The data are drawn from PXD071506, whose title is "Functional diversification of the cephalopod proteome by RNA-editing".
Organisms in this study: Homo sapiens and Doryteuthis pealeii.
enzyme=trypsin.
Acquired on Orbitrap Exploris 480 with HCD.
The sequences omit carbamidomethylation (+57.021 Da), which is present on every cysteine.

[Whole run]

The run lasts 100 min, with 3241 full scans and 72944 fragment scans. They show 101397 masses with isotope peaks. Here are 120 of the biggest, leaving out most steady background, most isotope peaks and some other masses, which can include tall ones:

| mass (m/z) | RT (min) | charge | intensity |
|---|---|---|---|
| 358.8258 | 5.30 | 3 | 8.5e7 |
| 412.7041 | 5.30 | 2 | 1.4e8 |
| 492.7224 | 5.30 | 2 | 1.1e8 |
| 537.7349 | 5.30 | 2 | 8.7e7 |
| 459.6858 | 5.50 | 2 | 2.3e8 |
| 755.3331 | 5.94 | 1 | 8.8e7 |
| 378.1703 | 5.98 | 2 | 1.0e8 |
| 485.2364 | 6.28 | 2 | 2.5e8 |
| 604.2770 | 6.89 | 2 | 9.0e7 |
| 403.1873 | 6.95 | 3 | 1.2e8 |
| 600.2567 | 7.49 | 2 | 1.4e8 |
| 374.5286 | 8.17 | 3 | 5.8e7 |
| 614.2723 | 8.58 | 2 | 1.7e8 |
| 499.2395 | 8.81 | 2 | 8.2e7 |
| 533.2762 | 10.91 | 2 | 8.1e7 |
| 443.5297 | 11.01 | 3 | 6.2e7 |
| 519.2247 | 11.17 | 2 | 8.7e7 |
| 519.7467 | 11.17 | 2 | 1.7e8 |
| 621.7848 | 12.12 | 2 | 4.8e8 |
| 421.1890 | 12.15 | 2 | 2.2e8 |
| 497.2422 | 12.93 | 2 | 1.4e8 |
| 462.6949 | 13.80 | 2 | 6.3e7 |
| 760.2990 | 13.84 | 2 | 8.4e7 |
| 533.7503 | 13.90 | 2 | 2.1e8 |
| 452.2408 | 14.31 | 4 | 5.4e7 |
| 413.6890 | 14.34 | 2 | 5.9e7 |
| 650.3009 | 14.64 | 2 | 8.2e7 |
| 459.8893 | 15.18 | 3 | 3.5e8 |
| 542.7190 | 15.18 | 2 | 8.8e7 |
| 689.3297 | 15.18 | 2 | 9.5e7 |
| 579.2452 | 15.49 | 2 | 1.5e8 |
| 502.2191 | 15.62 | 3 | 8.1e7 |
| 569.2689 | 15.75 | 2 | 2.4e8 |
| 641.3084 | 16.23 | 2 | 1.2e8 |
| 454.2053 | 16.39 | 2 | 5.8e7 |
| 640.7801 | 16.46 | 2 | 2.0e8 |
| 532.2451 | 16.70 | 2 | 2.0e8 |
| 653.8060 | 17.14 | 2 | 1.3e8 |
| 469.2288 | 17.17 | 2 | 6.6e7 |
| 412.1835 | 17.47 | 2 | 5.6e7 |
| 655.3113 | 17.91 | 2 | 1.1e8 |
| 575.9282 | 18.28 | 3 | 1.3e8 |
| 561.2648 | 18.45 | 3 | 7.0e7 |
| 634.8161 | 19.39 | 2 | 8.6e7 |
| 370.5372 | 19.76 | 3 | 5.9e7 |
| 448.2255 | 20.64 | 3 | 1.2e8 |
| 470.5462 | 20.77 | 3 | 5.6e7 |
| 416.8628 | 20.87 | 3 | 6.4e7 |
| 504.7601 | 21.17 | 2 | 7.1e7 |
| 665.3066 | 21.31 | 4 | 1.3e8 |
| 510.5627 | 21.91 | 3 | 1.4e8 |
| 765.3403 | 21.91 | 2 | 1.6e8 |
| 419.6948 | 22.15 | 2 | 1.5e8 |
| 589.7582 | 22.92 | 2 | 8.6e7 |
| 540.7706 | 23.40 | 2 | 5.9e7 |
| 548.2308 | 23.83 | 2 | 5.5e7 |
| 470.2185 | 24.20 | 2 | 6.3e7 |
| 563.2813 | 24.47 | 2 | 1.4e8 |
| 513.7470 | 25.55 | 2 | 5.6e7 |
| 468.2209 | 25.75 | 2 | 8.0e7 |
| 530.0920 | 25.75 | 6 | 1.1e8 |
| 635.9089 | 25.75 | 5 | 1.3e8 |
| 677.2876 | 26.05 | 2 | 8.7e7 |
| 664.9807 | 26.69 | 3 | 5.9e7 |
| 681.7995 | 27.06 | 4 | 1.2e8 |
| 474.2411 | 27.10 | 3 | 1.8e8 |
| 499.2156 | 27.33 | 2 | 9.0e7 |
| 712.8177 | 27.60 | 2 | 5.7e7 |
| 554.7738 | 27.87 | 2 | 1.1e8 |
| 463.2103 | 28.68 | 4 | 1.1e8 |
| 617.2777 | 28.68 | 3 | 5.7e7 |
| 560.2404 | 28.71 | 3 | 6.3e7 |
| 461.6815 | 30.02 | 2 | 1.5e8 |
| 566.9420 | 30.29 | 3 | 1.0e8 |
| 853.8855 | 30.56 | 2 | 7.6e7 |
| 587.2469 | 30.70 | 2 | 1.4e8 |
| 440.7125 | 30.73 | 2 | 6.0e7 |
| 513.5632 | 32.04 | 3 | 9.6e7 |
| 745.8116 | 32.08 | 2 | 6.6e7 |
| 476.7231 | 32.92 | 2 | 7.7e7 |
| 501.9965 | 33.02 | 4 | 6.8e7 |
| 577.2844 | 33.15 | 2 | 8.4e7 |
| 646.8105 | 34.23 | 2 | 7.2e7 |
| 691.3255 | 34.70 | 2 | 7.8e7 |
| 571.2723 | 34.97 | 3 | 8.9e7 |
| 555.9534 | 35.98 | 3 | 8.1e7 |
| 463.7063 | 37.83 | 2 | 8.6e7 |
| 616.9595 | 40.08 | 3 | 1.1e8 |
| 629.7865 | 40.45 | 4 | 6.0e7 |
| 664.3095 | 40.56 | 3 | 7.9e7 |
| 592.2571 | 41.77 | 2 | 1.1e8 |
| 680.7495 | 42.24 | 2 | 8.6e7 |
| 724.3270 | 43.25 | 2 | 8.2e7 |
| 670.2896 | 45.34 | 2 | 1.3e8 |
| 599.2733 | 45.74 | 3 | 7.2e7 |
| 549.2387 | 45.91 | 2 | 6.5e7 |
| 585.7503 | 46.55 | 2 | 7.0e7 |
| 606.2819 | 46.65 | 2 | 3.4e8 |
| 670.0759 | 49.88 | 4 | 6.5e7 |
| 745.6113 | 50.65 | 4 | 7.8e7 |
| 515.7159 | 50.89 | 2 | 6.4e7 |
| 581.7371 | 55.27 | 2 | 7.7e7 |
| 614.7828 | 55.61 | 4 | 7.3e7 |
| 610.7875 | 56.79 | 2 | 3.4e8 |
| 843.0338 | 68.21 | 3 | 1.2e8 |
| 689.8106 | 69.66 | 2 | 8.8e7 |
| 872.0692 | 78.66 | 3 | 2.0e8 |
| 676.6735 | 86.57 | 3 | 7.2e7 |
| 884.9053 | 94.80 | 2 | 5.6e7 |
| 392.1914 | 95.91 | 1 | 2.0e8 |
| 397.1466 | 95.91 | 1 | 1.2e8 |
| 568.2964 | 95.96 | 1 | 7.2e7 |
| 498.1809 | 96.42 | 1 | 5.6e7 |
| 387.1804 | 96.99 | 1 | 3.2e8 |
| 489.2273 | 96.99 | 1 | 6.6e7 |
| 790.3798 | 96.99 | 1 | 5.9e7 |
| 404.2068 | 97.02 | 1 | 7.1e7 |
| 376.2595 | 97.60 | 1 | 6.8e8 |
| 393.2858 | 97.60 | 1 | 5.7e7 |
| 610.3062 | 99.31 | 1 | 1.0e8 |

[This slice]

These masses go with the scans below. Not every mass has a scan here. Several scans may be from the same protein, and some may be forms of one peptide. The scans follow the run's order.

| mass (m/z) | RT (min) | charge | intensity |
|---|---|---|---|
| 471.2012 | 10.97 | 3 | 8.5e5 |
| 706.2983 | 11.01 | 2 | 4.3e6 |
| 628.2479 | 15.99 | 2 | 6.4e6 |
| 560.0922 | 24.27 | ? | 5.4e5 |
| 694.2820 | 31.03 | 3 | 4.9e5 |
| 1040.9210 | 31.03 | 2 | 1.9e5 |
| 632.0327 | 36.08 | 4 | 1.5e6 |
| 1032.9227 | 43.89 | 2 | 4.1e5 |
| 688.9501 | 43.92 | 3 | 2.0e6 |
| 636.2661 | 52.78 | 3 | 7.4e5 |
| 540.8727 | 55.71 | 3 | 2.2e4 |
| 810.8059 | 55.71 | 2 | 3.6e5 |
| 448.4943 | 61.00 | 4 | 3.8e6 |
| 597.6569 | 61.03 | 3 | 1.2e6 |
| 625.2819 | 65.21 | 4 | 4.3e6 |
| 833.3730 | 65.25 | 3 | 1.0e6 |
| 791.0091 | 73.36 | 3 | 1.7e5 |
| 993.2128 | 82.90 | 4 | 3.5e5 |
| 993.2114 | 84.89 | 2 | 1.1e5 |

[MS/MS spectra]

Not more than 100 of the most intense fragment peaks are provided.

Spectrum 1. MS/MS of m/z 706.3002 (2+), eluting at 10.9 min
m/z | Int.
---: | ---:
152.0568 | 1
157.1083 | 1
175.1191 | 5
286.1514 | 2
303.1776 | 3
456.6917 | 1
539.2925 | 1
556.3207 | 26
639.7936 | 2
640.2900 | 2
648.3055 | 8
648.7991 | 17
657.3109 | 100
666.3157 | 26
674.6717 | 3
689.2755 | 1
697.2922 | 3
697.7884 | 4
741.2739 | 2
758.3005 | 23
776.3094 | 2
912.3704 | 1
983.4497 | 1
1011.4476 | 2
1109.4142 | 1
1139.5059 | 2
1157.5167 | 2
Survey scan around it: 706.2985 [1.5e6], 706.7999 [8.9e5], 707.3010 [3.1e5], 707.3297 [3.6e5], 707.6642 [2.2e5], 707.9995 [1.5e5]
Peak identities: y1 175.1191, y2 303.1776, y5 556.3207, b6 689.2755, b10 1109.4142, y1-H2O 157.1083, y2-NH3 286.1514, y5-NH3 539.2925, y11-H3PO4 1157.5167, b7-H3PO4 758.3005, b9-H3PO4 912.3704, b9-H3PO4++ 456.6917, b10-H3PO4 1011.4476, b11-H3PO4 1139.5059, prec-H3PO4++ 657.3109, prec-H2O++ 697.2922, prec-NH3++ 697.7884
Suggested sequence: RCNNSGS(+79.97)PGVQR
Confidence in the match: very high
Source protein: Kinesin-like protein unc-104 (B6RJZ4, Doryteuthis pealeii)

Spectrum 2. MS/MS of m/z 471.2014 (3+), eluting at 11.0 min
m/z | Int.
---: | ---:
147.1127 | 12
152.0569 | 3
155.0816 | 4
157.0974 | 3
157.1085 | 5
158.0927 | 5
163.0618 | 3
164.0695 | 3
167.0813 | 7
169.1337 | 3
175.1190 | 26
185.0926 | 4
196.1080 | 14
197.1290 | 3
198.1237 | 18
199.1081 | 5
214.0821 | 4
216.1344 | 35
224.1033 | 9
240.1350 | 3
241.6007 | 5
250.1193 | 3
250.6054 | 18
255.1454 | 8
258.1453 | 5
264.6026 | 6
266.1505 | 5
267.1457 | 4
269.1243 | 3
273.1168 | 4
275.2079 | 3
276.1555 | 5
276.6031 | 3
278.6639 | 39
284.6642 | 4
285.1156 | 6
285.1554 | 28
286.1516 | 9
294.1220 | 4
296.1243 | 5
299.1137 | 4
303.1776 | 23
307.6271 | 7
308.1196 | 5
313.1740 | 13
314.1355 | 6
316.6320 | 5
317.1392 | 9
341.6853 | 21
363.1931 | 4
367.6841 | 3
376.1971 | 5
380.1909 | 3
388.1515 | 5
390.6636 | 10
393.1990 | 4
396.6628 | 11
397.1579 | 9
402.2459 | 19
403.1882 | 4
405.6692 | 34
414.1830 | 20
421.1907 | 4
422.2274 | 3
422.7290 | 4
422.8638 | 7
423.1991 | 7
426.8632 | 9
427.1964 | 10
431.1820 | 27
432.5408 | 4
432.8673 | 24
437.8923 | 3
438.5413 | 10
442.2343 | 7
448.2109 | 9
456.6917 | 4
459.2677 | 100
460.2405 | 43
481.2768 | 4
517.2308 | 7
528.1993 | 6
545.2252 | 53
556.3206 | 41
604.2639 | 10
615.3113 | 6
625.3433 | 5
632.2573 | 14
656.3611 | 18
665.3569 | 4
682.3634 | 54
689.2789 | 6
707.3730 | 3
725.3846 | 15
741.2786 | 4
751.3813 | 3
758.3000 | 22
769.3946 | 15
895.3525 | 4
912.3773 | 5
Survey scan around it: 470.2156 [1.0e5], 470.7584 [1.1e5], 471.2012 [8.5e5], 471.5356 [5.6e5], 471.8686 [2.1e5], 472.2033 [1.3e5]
The same neutral mass as scan 1, in a different charge state and at about the same time. Shared peaks include that scan's b6, y1, y2 and y5.
Peak identities: y1 175.1190, y2 303.1776, y3 402.2459, y4 459.2677, y5 556.3206, y5++ 278.6639, b2 317.1392, b3 431.1820, b4 545.2252, b4++ 273.1168, b5 632.2573, b5++ 316.6320, b6 689.2789, y1-H2O 157.1085, y1-NH3 158.0927, y2-NH3 286.1516, y6-H3PO4 625.3433, y6-H3PO4++ 313.1740, y7-H3PO4 682.3634, y7-H3PO4++ 341.6853, y8-H3PO4 769.3946, b4-NH3 528.1993, b4-NH3++ 264.6026, b5-H2O++ 307.6271, b5-NH3++ 308.1196, b7-H3PO4 758.3000, b9-H3PO4 912.3773, b9-H3PO4++ 456.6917, a3 403.1882, a4 517.2308, a5 604.2639, prec-H3PO4+++ 438.5413, internal PG 155.0816, internal GV 157.0974, internal GVQ 285.1554
Suggested sequence: RCNNSGS(+79.97)PGVQR
Confidence in the match: very high
Source protein: Kinesin-like protein unc-104 (B6RJZ4, Doryteuthis pealeii)

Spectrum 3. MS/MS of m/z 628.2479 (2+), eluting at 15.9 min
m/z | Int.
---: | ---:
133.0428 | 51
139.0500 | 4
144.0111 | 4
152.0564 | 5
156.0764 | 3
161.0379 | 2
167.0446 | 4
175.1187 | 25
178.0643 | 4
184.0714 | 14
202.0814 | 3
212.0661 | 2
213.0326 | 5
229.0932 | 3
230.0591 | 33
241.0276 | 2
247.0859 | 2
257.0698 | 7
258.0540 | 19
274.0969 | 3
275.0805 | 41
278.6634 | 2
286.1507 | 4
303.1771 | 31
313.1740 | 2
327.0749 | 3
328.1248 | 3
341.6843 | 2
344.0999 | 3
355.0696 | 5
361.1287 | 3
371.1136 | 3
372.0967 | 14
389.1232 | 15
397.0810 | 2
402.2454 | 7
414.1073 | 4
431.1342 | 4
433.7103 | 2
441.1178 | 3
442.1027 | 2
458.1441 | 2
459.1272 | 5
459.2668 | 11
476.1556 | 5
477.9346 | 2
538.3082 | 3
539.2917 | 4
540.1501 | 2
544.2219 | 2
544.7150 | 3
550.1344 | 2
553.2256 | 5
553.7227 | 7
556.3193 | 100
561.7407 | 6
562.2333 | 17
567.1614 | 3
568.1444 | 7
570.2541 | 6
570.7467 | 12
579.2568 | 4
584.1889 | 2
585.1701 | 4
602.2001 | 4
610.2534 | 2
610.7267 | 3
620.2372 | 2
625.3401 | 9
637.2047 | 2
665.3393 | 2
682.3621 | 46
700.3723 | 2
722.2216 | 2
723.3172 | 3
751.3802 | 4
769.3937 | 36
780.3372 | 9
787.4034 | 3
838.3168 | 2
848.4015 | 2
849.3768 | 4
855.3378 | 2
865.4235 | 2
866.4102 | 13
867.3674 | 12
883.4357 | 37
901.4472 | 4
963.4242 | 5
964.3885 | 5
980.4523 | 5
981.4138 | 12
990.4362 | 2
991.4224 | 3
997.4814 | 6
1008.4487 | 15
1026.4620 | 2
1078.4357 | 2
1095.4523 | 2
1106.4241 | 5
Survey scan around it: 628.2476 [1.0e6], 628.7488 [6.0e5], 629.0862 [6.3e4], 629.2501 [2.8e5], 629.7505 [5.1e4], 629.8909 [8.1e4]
Compared with scan 2, this peptide measures about 156.10 Da lighter. Shared peaks include that scan's y1, y2, y3, y4, y5 and y5++. Shifted by that mass: scan 2's b3 to 275.0805 (b2 here), b4 to 389.1232 (b3 here), b5 to 476.1556 (b4 here).
Peak identities: y1 175.1187, y2 303.1771, y3 402.2454, y4 459.2668, y5 556.3193, y5++ 278.6634, y6 723.3172, y7 780.3372, y8 867.3674, y9 981.4138, y10 1095.4523, b2 275.0805, b3 389.1232, b4 476.1556, y2-NH3 286.1507, y5-NH3 539.2917, y6-H3PO4 625.3401, y6-H3PO4++ 313.1740, y7-H3PO4 682.3621, y7-H3PO4++ 341.6843, y8-H3PO4 769.3937, y9-H3PO4 883.4357, y9-NH3 964.3885, y10-H3PO4 997.4814, y10-NH3 1078.4357, b2-H2O 257.0698, b2-NH3 258.0540, b3-H2O 371.1136, b3-NH3 372.0967, b4-H2O 458.1441, b4-NH3 459.1272, b6-H3PO4 602.2001, b9-H3PO4 855.3378, a1 133.0428, a2 247.0859, a3 361.1287, prec-H3PO4++ 579.2568, internal NS-H2O 184.0714, internal NS 202.0814, internal NN 229.0932
Suggested sequence: CNNSGS(+79.97)PGVQR
Confidence in the match: very high
Source protein: Kinesin-like protein unc-104 (B6RJZ4, Doryteuthis pealeii)

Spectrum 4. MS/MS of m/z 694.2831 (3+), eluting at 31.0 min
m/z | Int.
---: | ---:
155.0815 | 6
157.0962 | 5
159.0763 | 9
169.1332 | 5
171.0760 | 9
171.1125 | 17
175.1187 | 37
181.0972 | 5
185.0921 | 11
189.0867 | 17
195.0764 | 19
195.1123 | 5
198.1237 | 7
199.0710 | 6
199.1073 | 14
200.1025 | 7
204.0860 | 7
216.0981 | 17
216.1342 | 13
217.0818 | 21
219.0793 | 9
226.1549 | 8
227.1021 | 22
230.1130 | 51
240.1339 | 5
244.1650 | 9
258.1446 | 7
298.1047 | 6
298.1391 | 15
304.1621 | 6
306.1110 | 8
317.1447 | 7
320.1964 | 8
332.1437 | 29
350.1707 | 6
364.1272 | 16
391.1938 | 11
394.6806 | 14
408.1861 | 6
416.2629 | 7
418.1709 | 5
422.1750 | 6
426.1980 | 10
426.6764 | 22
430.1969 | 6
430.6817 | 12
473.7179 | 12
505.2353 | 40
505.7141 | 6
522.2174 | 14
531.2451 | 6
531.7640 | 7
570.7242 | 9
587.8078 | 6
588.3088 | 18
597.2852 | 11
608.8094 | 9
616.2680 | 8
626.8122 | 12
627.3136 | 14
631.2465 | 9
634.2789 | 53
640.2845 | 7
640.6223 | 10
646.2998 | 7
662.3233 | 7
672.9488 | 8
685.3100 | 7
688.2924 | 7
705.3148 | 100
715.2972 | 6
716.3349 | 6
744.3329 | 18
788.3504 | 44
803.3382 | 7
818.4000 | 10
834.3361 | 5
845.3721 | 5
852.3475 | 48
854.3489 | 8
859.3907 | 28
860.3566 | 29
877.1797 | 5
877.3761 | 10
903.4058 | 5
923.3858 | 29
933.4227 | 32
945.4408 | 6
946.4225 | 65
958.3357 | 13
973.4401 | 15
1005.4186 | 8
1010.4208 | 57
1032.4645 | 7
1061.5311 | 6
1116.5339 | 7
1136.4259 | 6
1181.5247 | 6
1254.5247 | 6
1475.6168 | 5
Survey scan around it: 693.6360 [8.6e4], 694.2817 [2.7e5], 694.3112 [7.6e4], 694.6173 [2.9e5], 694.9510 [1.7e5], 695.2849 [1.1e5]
Peak identities: y1 175.1187, y2 304.1621, y3 391.1938, y4 505.2353, y5 634.2789, y6 705.3148, y7 852.3475, y7++ 426.6764, y8 923.3858, y9 1010.4208, y9++ 505.7141, b2 230.1130, b3 317.1447, b8 958.3357, y5-H2O 616.2680, y6-NH3 688.2924, y7-CH4SO 788.3504, y7-H2O 834.3361, y7-CH4SO++ 394.6806, y7-NH3++ 418.1709, y8-CH4SO 859.3907, y9-CH4SO 946.4225, y9-CH4SO++ 473.7179, y16-H3PO4++ 877.3761, b7-H3PO4 803.3382, b8-H3PO4 860.3566, b8-H3PO4++ 430.6817, b9-H3PO4 973.4401, b10-H2O++ 570.7242, prec-CH4SO+++ 672.9488, internal SA 159.0763, internal GI 171.1125, internal SE-CO 189.0867, internal SK-H2O 198.1237, internal SE-H2O 199.0710, internal QS 216.0981, internal SK 216.1342, internal SE 217.0818, internal AM(+15.99) 219.0793, internal GIS-H2O 240.1339, internal GIS 258.1446, internal SAM(+15.99) 306.1110
Suggested sequence: TQSKS(+79.97)CEGISAM(+15.99)AENSER
Confidence in the match: high
Lower-ranked matches: TQS(+79.97)KSCEGISAM(+15.99)AENSER, very low
Source protein: Kinesin-like protein unc-104 (B6RJZ4, Doryteuthis pealeii)

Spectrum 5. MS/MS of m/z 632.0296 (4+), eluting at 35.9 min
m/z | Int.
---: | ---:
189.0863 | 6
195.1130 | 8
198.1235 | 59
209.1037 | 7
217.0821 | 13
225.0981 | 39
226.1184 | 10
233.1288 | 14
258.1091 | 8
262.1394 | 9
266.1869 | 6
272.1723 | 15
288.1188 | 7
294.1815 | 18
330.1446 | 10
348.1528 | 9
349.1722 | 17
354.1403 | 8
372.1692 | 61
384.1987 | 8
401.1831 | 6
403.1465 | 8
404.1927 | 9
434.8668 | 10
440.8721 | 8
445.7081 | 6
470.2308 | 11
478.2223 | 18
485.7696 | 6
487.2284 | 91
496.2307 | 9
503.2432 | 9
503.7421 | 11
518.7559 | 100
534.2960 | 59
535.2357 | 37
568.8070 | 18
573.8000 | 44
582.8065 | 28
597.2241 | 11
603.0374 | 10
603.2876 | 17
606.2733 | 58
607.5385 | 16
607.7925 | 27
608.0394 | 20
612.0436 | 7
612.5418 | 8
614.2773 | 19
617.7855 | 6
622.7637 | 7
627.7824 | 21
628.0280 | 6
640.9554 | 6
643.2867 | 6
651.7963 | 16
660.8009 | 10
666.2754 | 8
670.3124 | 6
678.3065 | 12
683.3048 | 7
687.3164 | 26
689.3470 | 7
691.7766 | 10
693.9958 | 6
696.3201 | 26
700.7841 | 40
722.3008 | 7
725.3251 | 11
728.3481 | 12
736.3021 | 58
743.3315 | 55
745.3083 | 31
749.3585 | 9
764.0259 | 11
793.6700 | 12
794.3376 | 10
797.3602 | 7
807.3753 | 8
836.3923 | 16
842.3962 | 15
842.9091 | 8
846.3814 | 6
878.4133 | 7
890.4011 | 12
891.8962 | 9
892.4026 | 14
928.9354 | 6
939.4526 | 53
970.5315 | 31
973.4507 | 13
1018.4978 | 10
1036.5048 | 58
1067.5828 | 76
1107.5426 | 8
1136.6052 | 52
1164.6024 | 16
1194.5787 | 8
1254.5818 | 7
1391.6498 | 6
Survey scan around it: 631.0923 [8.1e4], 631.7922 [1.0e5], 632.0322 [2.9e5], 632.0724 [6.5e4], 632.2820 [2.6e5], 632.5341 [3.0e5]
Peak identities: nothing assigned
Suggested sequence: unidentified

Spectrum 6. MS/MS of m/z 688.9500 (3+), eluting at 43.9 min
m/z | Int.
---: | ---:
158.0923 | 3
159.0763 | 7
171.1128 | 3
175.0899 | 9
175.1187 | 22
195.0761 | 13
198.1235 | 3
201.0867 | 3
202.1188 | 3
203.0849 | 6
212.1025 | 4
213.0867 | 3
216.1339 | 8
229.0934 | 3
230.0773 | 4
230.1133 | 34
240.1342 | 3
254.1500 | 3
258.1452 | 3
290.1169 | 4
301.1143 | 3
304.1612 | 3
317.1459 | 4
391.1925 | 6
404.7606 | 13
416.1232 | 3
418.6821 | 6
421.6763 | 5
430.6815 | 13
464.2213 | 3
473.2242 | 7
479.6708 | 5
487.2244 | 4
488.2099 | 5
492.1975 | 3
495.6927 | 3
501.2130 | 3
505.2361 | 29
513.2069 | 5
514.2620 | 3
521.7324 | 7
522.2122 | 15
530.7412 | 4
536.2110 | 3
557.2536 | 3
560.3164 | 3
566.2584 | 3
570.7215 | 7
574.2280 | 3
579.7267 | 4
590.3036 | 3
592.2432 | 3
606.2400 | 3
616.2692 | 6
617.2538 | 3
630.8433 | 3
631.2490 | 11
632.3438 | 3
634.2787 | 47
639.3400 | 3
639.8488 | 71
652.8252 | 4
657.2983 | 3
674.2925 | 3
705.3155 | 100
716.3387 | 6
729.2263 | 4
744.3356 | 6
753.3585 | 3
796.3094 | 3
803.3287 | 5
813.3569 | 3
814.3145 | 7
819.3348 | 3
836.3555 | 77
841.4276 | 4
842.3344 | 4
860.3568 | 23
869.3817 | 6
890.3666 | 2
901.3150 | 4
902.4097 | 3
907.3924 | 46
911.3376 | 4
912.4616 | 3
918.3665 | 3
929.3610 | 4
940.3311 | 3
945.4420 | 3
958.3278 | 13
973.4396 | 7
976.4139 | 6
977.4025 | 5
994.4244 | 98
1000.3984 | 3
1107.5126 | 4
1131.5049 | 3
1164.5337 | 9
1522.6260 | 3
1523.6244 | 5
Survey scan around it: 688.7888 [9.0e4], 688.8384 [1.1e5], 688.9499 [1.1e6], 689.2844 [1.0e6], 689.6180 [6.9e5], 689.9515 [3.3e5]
Relative to scan 4, this peptide measures about 16.00 Da lighter. Recurring here: scan 4's b3, b8, y1, y2, y3, y4, y5 and y6. Shifted by that mass, divided by the ion's charge: that scan's y7 to 836.3555, y7++ to 418.6821, y8 to 907.3924, y9 to 994.4244.
Peak identities: y1 175.1187, y2 304.1612, y3 391.1925, y4 505.2361, y5 634.2787, y6 705.3155, y7 836.3555, y7++ 418.6821, y8 907.3924, y9 994.4244, y10 1107.5126, y11 1164.5337, y16++ 918.3665, b2 230.1133, b3 317.1459, b7 901.3150, b8 958.3278, b8++ 479.6708, b9++ 536.2110, b10++ 579.7267, y1-NH3 158.0923, y4-H2O 487.2244, y4-NH3 488.2099, y5-H2O 616.2692, y5-NH3 617.2538, y7-NH3 819.3348, y8-NH3 890.3666, y9-H2O 976.4139, y9-NH3 977.4025, y14-H3PO4 1522.6260, y16-H3PO4++ 869.3817, b2-H2O 212.1025, b2-NH3 213.0867, b5-H3PO4 514.2620, b6-H3PO4 674.2925, b7-H3PO4 803.3287, b8-H3PO4 860.3568, b8-H3PO4++ 430.6815, b9-H3PO4 973.4396, b10-H3PO4++ 530.7412, b10-H2O++ 570.7215, b11-H3PO4 1131.5049, b11-H3PO4++ 566.2584, b11-H2O++ 606.2400, a2 202.1188, internal SA 159.0763, internal GI 171.1128, internal AM-CO 175.0899, internal SK-H2O 198.1235, internal AE 201.0867, internal AM 203.0849, internal SK 216.1339, internal GIS-H2O 240.1342, internal GIS 258.1452, internal SAM 290.1169, y14-H3PO4 isotope 1523.6244
Suggested sequence: TQSKS(+79.97)CEGISAMAENSER
Confidence in the match: high
Source protein: Kinesin-like protein unc-104 (B6RJZ4, Doryteuthis pealeii)

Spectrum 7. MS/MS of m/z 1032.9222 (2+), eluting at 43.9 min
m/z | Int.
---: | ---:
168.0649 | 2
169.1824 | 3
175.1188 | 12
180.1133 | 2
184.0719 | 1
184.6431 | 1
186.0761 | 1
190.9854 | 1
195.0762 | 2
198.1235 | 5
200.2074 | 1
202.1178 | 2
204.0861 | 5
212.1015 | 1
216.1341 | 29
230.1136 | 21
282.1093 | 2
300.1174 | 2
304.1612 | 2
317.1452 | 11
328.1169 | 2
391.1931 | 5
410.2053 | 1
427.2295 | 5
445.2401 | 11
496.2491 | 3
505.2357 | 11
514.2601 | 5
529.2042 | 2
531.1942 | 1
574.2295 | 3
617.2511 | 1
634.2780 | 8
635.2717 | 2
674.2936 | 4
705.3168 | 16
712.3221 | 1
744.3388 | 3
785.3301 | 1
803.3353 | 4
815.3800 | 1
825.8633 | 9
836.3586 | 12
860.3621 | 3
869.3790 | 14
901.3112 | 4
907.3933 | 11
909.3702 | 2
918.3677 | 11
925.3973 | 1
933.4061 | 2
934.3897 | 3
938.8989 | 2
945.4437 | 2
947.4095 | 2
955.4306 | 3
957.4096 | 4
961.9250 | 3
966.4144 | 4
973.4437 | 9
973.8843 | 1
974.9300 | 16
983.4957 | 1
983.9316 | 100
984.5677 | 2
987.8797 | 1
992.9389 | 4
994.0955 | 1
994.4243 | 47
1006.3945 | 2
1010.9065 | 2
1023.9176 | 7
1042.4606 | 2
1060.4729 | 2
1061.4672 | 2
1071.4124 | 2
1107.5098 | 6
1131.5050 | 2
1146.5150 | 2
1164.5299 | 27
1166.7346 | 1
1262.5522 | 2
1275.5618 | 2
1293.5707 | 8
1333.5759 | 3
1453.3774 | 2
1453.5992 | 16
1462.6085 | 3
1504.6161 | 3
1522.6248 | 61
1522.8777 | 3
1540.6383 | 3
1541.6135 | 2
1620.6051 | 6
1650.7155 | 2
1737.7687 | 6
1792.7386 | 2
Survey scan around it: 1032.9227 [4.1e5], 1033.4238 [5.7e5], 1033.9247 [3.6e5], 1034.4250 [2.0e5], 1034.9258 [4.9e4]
The same neutral mass as scan 6, at another charge and at about the same time. The peaks in common include scan 6's y5, y6, y7, y8, y9, y10, y11 and y16++.
Peak identities: y1 175.1188, y2 304.1612, y3 391.1931, y4 505.2357, y5 634.2780, y6 705.3168, y7 836.3586, y8 907.3933, y9 994.4243, y10 1107.5098, y11 1164.5299, y12 1293.5707, y13 1453.5992, y14 1620.6051, y16++ 918.3677, b2 230.1136, b3 317.1452, b4 445.2401, b7 901.3112, b9 1071.4124, y5-NH3 617.2511, y11-H2O 1146.5150, y12-H2O 1275.5618, y14-H3PO4 1522.6248, y15-H3PO4 1650.7155, y15-H3PO4++ 825.8633, y16-H3PO4++ 869.3790, y16-H2O++ 909.3702, y17-H3PO4++ 933.4061, y17-NH3++ 973.8843, b2-H2O 212.1015, b3-NH3 300.1174, b4-H2O 427.2295, b5-H3PO4 514.2601, b6-H3PO4 674.2936, b7-H3PO4 803.3353, b8-H3PO4 860.3621, b9-H3PO4 973.4437, b10-H3PO4 1060.4729, b11-H3PO4 1131.5050, b12-H3PO4 1262.5522, b13-H3PO4 1333.5759, b17-H3PO4 1792.7386, a2 202.1178, prec-H3PO4++ 983.9316, prec-H2O++ 1023.9176, internal SK-H2O 198.1235, internal SK 216.1341, b10-H3PO4 isotope 1061.4672
Suggested sequence: TQSKS(+79.97)CEGISAMAENSER
Confidence in the match: very high
Source protein: Kinesin-like protein unc-104 (B6RJZ4, Doryteuthis pealeii)

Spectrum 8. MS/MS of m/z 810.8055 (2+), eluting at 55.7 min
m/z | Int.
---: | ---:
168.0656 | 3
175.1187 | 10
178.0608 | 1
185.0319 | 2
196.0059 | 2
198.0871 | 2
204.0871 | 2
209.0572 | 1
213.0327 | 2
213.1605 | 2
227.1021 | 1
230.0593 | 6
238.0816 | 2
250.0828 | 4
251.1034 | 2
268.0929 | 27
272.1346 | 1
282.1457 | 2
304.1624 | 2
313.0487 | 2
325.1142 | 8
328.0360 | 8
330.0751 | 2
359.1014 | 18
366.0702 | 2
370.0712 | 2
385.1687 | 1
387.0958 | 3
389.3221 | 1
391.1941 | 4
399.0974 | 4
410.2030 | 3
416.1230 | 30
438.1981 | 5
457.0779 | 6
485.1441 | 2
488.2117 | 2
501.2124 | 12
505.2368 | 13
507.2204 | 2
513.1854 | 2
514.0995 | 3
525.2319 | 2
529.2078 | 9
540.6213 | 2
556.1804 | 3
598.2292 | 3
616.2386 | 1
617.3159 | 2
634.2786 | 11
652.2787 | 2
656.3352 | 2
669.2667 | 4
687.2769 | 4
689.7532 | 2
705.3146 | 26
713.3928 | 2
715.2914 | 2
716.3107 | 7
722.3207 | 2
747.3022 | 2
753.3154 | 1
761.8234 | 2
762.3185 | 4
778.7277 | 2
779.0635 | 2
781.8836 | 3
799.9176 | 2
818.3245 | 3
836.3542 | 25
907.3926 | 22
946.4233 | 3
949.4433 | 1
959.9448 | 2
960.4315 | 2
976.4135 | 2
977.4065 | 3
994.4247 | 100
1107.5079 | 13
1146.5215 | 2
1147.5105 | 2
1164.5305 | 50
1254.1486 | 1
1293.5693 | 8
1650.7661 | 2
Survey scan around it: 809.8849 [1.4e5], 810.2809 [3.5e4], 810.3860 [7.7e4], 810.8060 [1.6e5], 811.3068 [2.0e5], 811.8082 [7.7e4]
Relative to scan 6, this peptide measures about 444.23 Da lighter. The peaks in common include scan 6's y4, y5, y6, y7, y8, y9, y10 and y11. Shifted by that mass: that scan's b7 to 457.0779 (b3 here), b8 to 514.0995 (b4 here).
Peak identities: y1 175.1187, y2 304.1624, y3 391.1941, y4 505.2368, y5 634.2786, y6 705.3146, y7 836.3542, y8 907.3926, y9 994.4247, y10 1107.5079, y11 1164.5305, y12 1293.5693, b2 328.0360, b3 457.0779, b4 514.0995, y4-NH3 488.2117, y9-H2O 976.4135, y9-NH3 977.4065, y11-H2O 1146.5215, y11-NH3 1147.5105, b2-H3PO4 230.0593, b3-H3PO4 359.1014, b4-H3PO4 416.1230, b5-H3PO4 529.2078, b6-H3PO4 616.2386, b7-H3PO4 687.2769
Suggested sequence: S(+79.97)CEGISAMAENSER
Confidence in the match: very high
Source protein: Kinesin-like protein unc-104 (B6RJZ4, Doryteuthis pealeii)

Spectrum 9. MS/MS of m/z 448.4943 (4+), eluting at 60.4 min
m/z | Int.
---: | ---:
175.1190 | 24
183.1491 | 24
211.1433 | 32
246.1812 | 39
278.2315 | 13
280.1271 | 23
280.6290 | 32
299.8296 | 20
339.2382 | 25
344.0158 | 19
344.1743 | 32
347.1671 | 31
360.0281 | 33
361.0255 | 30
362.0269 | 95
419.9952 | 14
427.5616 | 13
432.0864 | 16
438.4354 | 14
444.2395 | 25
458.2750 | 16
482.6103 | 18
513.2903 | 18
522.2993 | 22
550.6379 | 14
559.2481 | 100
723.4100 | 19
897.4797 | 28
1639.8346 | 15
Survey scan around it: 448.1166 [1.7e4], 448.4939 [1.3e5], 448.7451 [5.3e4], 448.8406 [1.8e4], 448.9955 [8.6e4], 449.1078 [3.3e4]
Peak identities: y1 175.1190, y3 347.1671, y5 559.2481, y5++ 280.1271, y6++ 344.1743, y8 897.4797, y8+++ 299.8296, y9++ 513.2903, b4-H3PO4 458.2750, prec-NH3++++ 444.2395, internal PLK 339.2382
Suggested sequence: KFS(+79.97)LPLKPIKPDGDR
Confidence in the match: very high
Source protein: Kinesin-like protein unc-104 (B6RJZ4, Doryteuthis pealeii)

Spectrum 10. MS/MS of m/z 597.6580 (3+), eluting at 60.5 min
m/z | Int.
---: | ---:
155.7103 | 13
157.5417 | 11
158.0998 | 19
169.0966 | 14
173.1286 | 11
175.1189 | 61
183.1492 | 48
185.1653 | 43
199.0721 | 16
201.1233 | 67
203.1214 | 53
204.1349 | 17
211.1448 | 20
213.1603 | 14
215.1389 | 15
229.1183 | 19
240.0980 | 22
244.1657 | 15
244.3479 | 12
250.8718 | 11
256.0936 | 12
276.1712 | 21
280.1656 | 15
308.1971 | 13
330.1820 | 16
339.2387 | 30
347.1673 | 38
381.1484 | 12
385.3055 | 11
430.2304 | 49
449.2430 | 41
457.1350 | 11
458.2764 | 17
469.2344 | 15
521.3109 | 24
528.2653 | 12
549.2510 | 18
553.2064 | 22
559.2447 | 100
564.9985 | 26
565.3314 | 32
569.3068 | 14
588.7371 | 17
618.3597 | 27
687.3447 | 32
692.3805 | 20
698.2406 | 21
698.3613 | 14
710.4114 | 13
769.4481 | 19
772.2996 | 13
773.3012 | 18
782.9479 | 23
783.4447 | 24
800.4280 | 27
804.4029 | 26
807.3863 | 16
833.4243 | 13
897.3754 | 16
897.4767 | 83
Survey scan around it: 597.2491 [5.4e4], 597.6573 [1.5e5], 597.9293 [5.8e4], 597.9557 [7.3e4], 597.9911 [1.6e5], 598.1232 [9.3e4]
The same neutral mass as scan 9, in a different charge state and at about the same time. Shared peaks include scan 9's y1, y3, y5 and y8.
Peak identities: y1 175.1189, y3 347.1673, y5 559.2447, y6 687.3447, y7 800.4280, y8 897.4767, y8++ 449.2430, y11++ 618.3597, b2 276.1712, y14-H3PO4++ 782.9479, b4-H3PO4 458.2764, prec-H3PO4+++ 564.9985, internal PLK 339.2387, prec-H3PO4+++ isotope 565.3314, y14-H3PO4++ isotope 783.4447
Suggested sequence: KFS(+79.97)LPLKPIKPDGDR
Confidence in the match: very high
Source protein: Kinesin-like protein unc-104 (B6RJZ4, Doryteuthis pealeii)

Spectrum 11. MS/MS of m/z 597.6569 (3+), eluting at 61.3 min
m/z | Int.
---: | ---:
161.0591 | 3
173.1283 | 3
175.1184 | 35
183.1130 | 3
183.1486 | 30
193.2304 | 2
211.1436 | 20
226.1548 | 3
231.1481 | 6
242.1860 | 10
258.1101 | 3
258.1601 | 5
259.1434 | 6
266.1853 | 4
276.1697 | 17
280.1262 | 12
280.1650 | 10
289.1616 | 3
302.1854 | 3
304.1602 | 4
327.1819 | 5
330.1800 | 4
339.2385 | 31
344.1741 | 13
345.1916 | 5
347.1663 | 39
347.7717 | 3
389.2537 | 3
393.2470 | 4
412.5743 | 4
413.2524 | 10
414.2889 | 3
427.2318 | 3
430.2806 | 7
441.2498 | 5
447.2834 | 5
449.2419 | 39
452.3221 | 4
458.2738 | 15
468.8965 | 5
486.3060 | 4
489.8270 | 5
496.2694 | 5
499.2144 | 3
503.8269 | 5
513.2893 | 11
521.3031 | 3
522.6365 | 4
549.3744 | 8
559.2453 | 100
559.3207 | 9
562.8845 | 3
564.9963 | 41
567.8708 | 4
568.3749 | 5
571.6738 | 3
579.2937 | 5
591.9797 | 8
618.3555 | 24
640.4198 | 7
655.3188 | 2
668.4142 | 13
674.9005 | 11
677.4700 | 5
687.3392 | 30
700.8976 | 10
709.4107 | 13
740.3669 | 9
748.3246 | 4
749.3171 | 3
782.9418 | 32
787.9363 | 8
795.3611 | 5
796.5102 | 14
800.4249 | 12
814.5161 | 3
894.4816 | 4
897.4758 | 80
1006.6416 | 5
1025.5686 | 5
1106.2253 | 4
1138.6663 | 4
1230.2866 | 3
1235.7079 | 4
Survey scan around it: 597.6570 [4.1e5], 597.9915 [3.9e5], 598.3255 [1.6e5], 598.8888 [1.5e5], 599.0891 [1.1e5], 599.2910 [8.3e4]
The same neutral mass as scan 9, in a different charge state. Shared peaks include scan 9's y1, y3, y5, y5++, y6++, y8 and y9++.
Peak identities: y1 175.1184, y3 347.1663, y5 559.2453, y5++ 280.1262, y6 687.3392, y6++ 344.1741, y7 800.4249, y8 897.4758, y8++ 449.2419, y9 1025.5686, y9++ 513.2893, y11 1235.7079, y11++ 618.3555, y12++ 674.9005, b2 276.1697, b7 894.4816, b8++ 496.2694, y13-H3PO4++ 709.4107, y14-H3PO4++ 782.9418, b2-H2O 258.1601, b2-NH3 259.1434, b3-H3PO4 345.1916, b4-H3PO4 458.2738, b6-H3PO4 668.4142, b7-H3PO4 796.5102, b8-H3PO4++ 447.2834, b9-H3PO4 1006.6416, b9-H3PO4++ 503.8269, b10-H3PO4++ 567.8708, prec-H3PO4+++ 564.9963, prec-NH3+++ 591.9797, internal LP-CO 183.1486, internal LP 211.1436, internal KP 226.1548, internal LK 242.1860, internal PLK 339.2385, internal LPLK 452.3221, internal PLKPI 549.3744, internal PLKPIK 677.4700, b10-H3PO4++ isotope 568.3749
Suggested sequence: KFS(+79.97)LPLKPIKPDGDR
Confidence in the match: very high
Source protein: Kinesin-like protein unc-104 (B6RJZ4, Doryteuthis pealeii)

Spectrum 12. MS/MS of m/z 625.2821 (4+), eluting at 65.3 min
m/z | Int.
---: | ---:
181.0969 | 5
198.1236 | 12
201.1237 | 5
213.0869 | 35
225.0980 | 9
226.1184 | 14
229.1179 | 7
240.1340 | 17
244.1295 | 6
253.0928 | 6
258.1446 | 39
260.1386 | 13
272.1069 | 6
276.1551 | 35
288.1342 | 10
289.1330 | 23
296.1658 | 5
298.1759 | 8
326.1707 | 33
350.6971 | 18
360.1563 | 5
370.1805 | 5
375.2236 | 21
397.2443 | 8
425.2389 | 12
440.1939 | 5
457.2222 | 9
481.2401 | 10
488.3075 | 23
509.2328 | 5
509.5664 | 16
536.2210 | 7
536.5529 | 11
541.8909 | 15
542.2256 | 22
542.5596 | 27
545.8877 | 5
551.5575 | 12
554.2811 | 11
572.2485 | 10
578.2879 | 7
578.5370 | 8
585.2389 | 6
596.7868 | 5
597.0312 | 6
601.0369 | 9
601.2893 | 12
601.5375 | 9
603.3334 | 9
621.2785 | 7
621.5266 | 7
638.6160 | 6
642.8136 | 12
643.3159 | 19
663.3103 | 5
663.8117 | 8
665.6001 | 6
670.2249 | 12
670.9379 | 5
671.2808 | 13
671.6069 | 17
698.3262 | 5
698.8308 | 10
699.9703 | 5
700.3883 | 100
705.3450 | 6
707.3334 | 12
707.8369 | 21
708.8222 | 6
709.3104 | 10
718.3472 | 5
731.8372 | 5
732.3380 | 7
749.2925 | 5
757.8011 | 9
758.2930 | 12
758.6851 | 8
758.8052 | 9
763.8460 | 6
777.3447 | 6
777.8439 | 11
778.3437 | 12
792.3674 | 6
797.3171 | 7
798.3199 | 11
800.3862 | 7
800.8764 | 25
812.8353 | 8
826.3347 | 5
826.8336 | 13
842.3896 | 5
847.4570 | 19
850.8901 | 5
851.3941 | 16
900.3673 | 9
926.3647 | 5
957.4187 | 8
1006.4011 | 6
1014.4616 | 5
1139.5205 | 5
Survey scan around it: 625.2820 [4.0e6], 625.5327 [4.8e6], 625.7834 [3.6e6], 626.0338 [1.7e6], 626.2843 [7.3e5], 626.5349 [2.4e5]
Peak identities: y2 276.1551, y3 375.2236, y4 488.3075, y5 603.3334, y6 700.3883, y6++ 350.6971, y7 847.4570, y11++ 642.8136, y12++ 707.3334, y14++ 850.8901, b2 289.1330, b5 670.2249, b6 798.3199, b12++ 757.8011, b13++ 826.3347, b16+++ 670.9379, y2-H2O 258.1446, y12-H2O++ 698.3262, y14-NH3++ 842.3896, b2-NH3 272.1069, b4-H3PO4 457.2222, b4-H3PO4++ 229.1179, b5-H3PO4 572.2485, b12-NH3++ 749.2925, b13-H3PO4++ 777.3447, internal PDI 326.1707, internal FPD 360.1563, internal PDIV 425.2389, internal PDIVE 554.2811, y11++ isotope 643.3159
Suggested sequence: KCS(+79.97)VDKTWEGQDHFPDIVEK
Confidence in the match: very high
Source protein: Kinesin-like protein unc-104 (B6RJZ4, Doryteuthis pealeii)

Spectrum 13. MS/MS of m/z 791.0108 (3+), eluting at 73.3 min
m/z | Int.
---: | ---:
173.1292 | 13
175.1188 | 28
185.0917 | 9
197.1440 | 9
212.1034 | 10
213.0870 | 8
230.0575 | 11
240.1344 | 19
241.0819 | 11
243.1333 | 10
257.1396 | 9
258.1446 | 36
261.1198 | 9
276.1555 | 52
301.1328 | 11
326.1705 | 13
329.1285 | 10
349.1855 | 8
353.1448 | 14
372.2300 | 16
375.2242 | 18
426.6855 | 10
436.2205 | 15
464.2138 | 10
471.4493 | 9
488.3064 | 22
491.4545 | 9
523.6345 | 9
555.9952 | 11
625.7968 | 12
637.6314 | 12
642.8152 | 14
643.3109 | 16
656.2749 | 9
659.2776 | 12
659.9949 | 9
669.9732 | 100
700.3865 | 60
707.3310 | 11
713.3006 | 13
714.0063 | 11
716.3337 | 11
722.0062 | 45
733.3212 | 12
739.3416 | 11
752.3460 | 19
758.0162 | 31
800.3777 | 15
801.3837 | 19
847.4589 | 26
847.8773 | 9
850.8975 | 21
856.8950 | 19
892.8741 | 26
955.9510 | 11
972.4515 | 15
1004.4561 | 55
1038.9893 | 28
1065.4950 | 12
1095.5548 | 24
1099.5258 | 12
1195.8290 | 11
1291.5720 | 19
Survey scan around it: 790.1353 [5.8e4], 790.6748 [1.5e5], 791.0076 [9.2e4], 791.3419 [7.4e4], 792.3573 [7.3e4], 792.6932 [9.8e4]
Peak identities: y2 276.1555, y3 375.2242, y4 488.3064, y6 700.3865, y7 847.4589, y9 1099.5258, y11++ 642.8152, y12++ 707.3310, y13++ 800.3777, y14++ 850.8975, y16++ 972.4515, y2-H2O 258.1446, b2-H3PO4 230.0575, b3-H3PO4 329.1285, b12-H3PO4++ 713.3006, b15-H3PO4++ 892.8741, prec-H3PO4+++ 758.0162, internal PDI 326.1705, y11++ isotope 643.3109
Suggested sequence: CS(+79.97)VDKTWEGQDHFPDIVEK with an M+1 precursor
Confidence in the match: very high
Source protein: Kinesin-like protein unc-104 (B6RJZ4, Doryteuthis pealeii)

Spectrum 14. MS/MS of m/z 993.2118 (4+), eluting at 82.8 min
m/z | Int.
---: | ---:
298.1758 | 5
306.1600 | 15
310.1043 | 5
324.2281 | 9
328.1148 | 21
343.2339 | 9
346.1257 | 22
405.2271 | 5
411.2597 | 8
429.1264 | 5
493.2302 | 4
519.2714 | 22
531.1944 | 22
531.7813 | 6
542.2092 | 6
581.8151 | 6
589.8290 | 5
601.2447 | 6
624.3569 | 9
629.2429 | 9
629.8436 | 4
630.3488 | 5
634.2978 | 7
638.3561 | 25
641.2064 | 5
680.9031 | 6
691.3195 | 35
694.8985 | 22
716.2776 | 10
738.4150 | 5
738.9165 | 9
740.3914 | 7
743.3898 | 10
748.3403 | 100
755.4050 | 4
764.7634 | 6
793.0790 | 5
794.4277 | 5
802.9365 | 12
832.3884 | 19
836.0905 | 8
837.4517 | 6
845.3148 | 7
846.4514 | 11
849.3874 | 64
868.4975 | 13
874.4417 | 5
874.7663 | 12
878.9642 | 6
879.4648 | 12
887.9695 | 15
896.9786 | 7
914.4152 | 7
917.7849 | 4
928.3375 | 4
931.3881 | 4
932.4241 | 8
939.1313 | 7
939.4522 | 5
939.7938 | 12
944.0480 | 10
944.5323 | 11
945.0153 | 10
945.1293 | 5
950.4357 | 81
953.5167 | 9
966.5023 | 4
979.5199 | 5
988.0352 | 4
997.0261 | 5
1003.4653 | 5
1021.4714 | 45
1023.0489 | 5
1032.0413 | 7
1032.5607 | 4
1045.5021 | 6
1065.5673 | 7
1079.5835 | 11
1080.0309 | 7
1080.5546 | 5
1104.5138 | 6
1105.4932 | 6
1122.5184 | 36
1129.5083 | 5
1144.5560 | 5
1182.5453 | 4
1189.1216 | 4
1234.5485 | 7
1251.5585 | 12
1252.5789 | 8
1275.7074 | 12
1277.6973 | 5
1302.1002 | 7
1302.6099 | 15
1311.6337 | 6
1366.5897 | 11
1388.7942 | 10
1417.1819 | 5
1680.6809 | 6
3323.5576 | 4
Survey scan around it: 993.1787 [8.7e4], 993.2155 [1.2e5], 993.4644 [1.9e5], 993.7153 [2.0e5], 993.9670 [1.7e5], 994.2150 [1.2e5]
Peak identities: y2 306.1600, y3 405.2271, y4 519.2714, y5 634.2978, y6 691.3195, y7 748.3403, y8 849.3874, y9 950.4357, y10 1021.4714, y11 1122.5184, y12 1251.5585, y13 1366.5897, b3 324.2281, b4 411.2597, b7 740.3914, b10 1079.5835, b12 1275.7074, b12++ 638.3561, b13 1388.7942, b13++ 694.8985, b14++ 738.4150, b15++ 802.9365, b16++ 846.4514, b17++ 896.9786, b18++ 953.5167, b19++ 997.0261, y9-H2O 932.4241, y10-H2O 1003.4653, y11-H2O 1104.5138, y11-NH3 1105.4932, b10-NH3++ 531.7813, b12-NH3++ 629.8436, b15-NH3++ 794.4277, b16-H2O++ 837.4517, b17-H2O++ 887.9695, b19-H2O++ 988.0352, b23-H3PO4++ 1189.1216, internal PLS 298.1758, internal DET-H2O 328.1148, internal DET 346.1257, b12-NH3++ isotope 630.3488, b14++ isotope 738.9165
Suggested sequence: LPLSSQNKPNPVLSESTLSS(+79.97)ISDEDETATTGGDNVMR
Confidence in the match: very low
Lower-ranked matches: LPLSSQNKPNPVLSESTLSSIS(+79.97)DEDETATTGGDNVMR, very low; LPLSSQNKPNPVLSESTLS(+79.97)SISDEDETATTGGDNVMR, very low; LPLSSQNKPNPVLSEST(+79.97)LSSISDEDETATTGGDNVMR, very low
Source protein: Kinesin-like protein unc-104 (B6RJZ4, Doryteuthis pealeii)

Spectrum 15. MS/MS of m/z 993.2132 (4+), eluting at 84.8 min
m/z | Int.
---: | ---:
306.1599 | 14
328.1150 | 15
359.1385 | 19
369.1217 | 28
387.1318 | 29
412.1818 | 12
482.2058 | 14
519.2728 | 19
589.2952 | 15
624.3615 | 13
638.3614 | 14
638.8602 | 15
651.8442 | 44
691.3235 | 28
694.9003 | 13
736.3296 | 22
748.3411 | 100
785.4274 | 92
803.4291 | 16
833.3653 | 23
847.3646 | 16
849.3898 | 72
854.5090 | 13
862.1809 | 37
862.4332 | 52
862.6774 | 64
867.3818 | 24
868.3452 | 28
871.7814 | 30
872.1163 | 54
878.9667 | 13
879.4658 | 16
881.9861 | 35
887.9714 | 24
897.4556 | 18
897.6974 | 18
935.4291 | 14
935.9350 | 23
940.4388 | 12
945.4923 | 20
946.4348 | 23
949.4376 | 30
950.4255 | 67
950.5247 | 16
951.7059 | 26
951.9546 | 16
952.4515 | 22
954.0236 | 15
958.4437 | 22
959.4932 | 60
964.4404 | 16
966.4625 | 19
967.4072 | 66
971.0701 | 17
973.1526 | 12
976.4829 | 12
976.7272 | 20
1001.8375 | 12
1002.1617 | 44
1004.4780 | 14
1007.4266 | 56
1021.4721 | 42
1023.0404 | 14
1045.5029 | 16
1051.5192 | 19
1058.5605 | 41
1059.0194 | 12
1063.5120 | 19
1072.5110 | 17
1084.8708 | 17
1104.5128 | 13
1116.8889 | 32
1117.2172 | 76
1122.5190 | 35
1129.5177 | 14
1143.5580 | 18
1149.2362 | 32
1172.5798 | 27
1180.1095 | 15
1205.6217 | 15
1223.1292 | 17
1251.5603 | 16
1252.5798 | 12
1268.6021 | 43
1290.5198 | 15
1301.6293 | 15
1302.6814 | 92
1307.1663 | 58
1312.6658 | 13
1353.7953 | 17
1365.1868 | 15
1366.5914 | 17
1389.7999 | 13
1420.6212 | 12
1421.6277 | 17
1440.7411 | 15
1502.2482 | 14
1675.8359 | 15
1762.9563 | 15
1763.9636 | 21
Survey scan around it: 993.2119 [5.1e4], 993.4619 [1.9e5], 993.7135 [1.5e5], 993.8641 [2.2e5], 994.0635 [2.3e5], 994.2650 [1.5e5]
Peak identities: y2 306.1599, y4 519.2728, y6 691.3235, y7 748.3411, y8 849.3898, y9 950.4255, y10 1021.4721, y11 1122.5190, y12 1251.5603, y13 1366.5914, b12++ 638.3614, b13++ 694.9003, y11-H2O 1104.5128, b17-H3PO4++ 887.9714, b12++ isotope 638.8602
Suggested sequence: LPLSSQNKPNPVLSES(+79.97)TLSSISDEDETATTGGDNVMR
Confidence in the match: very low
Lower-ranked matches: LPLSSQNKPNPVLS(+79.97)ESTLSSISDEDETATTGGDNVMR, very low; LPLS(+79.97)SQNKPNPVLSESTLSSISDEDETATTGGDNVMR, very low; LPLSS(+79.97)QNKPNPVLSESTLSSISDEDETATTGGDNVMR, very low
Source protein: Kinesin-like protein unc-104 (B6RJZ4, Doryteuthis pealeii), if the peptide is right

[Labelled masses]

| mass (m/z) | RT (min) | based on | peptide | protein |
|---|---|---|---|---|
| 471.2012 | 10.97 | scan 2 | RCNNSGS(+79.97)PGVQR | Kinesin-like protein unc-104 (B6RJZ4) |
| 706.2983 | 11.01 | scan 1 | RCNNSGS(+79.97)PGVQR | Kinesin-like protein unc-104 (B6RJZ4) |
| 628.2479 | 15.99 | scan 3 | CNNSGS(+79.97)PGVQR | Kinesin-like protein unc-104 (B6RJZ4) |
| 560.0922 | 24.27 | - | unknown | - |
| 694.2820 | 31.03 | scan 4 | TQSKS(+79.97)CEGISAM(+15.99)AENSER (site uncertain) | Kinesin-like protein unc-104 (B6RJZ4) |
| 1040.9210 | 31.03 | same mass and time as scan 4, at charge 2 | TQSKS(+79.97)CEGISAM(+15.99)AENSER (site uncertain) | Kinesin-like protein unc-104 (B6RJZ4) |
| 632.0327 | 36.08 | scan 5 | unknown | - |
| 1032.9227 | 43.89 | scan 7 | TQSKS(+79.97)CEGISAMAENSER | Kinesin-like protein unc-104 (B6RJZ4) |
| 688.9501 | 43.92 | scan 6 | TQSKS(+79.97)CEGISAMAENSER | Kinesin-like protein unc-104 (B6RJZ4) |
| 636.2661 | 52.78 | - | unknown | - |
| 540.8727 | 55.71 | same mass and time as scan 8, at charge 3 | S(+79.97)CEGISAMAENSER | Kinesin-like protein unc-104 (B6RJZ4) |
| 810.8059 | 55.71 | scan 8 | S(+79.97)CEGISAMAENSER | Kinesin-like protein unc-104 (B6RJZ4) |
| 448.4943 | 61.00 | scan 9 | KFS(+79.97)LPLKPIKPDGDR | Kinesin-like protein unc-104 (B6RJZ4) |
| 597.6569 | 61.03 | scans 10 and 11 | KFS(+79.97)LPLKPIKPDGDR | Kinesin-like protein unc-104 (B6RJZ4) |
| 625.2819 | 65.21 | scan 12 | KCS(+79.97)VDKTWEGQDHFPDIVEK | Kinesin-like protein unc-104 (B6RJZ4) |
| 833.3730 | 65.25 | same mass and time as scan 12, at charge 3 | KCS(+79.97)VDKTWEGQDHFPDIVEK | Kinesin-like protein unc-104 (B6RJZ4) |
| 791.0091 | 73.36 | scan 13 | CS(+79.97)VDKTWEGQDHFPDIVEK with an M+1 precursor | Kinesin-like protein unc-104 (B6RJZ4) |
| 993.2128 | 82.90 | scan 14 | LPLSSQNKPNPVLSESTLSS(+79.97)ISDEDETATTGGDNVMR (site uncertain) | Kinesin-like protein unc-104 (B6RJZ4) |
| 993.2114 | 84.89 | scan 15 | LPLSSQNKPNPVLSES(+79.97)TLSSISDEDETATTGGDNVMR (only a guess) | Kinesin-like protein unc-104 (B6RJZ4), if the peptide is right |

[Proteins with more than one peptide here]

- Scans 1, 2, 3, 4, 6, 7, 8, 9, 10, 11, 12, 13 and 14: 8 peptides of Kinesin-like protein unc-104 (B6RJZ4, Doryteuthis pealeii). These scans cover residues 959-978, 1344-1355, 1501-1537 and 1592-1624 of its 1753 residues. Scan 15 may belong here too.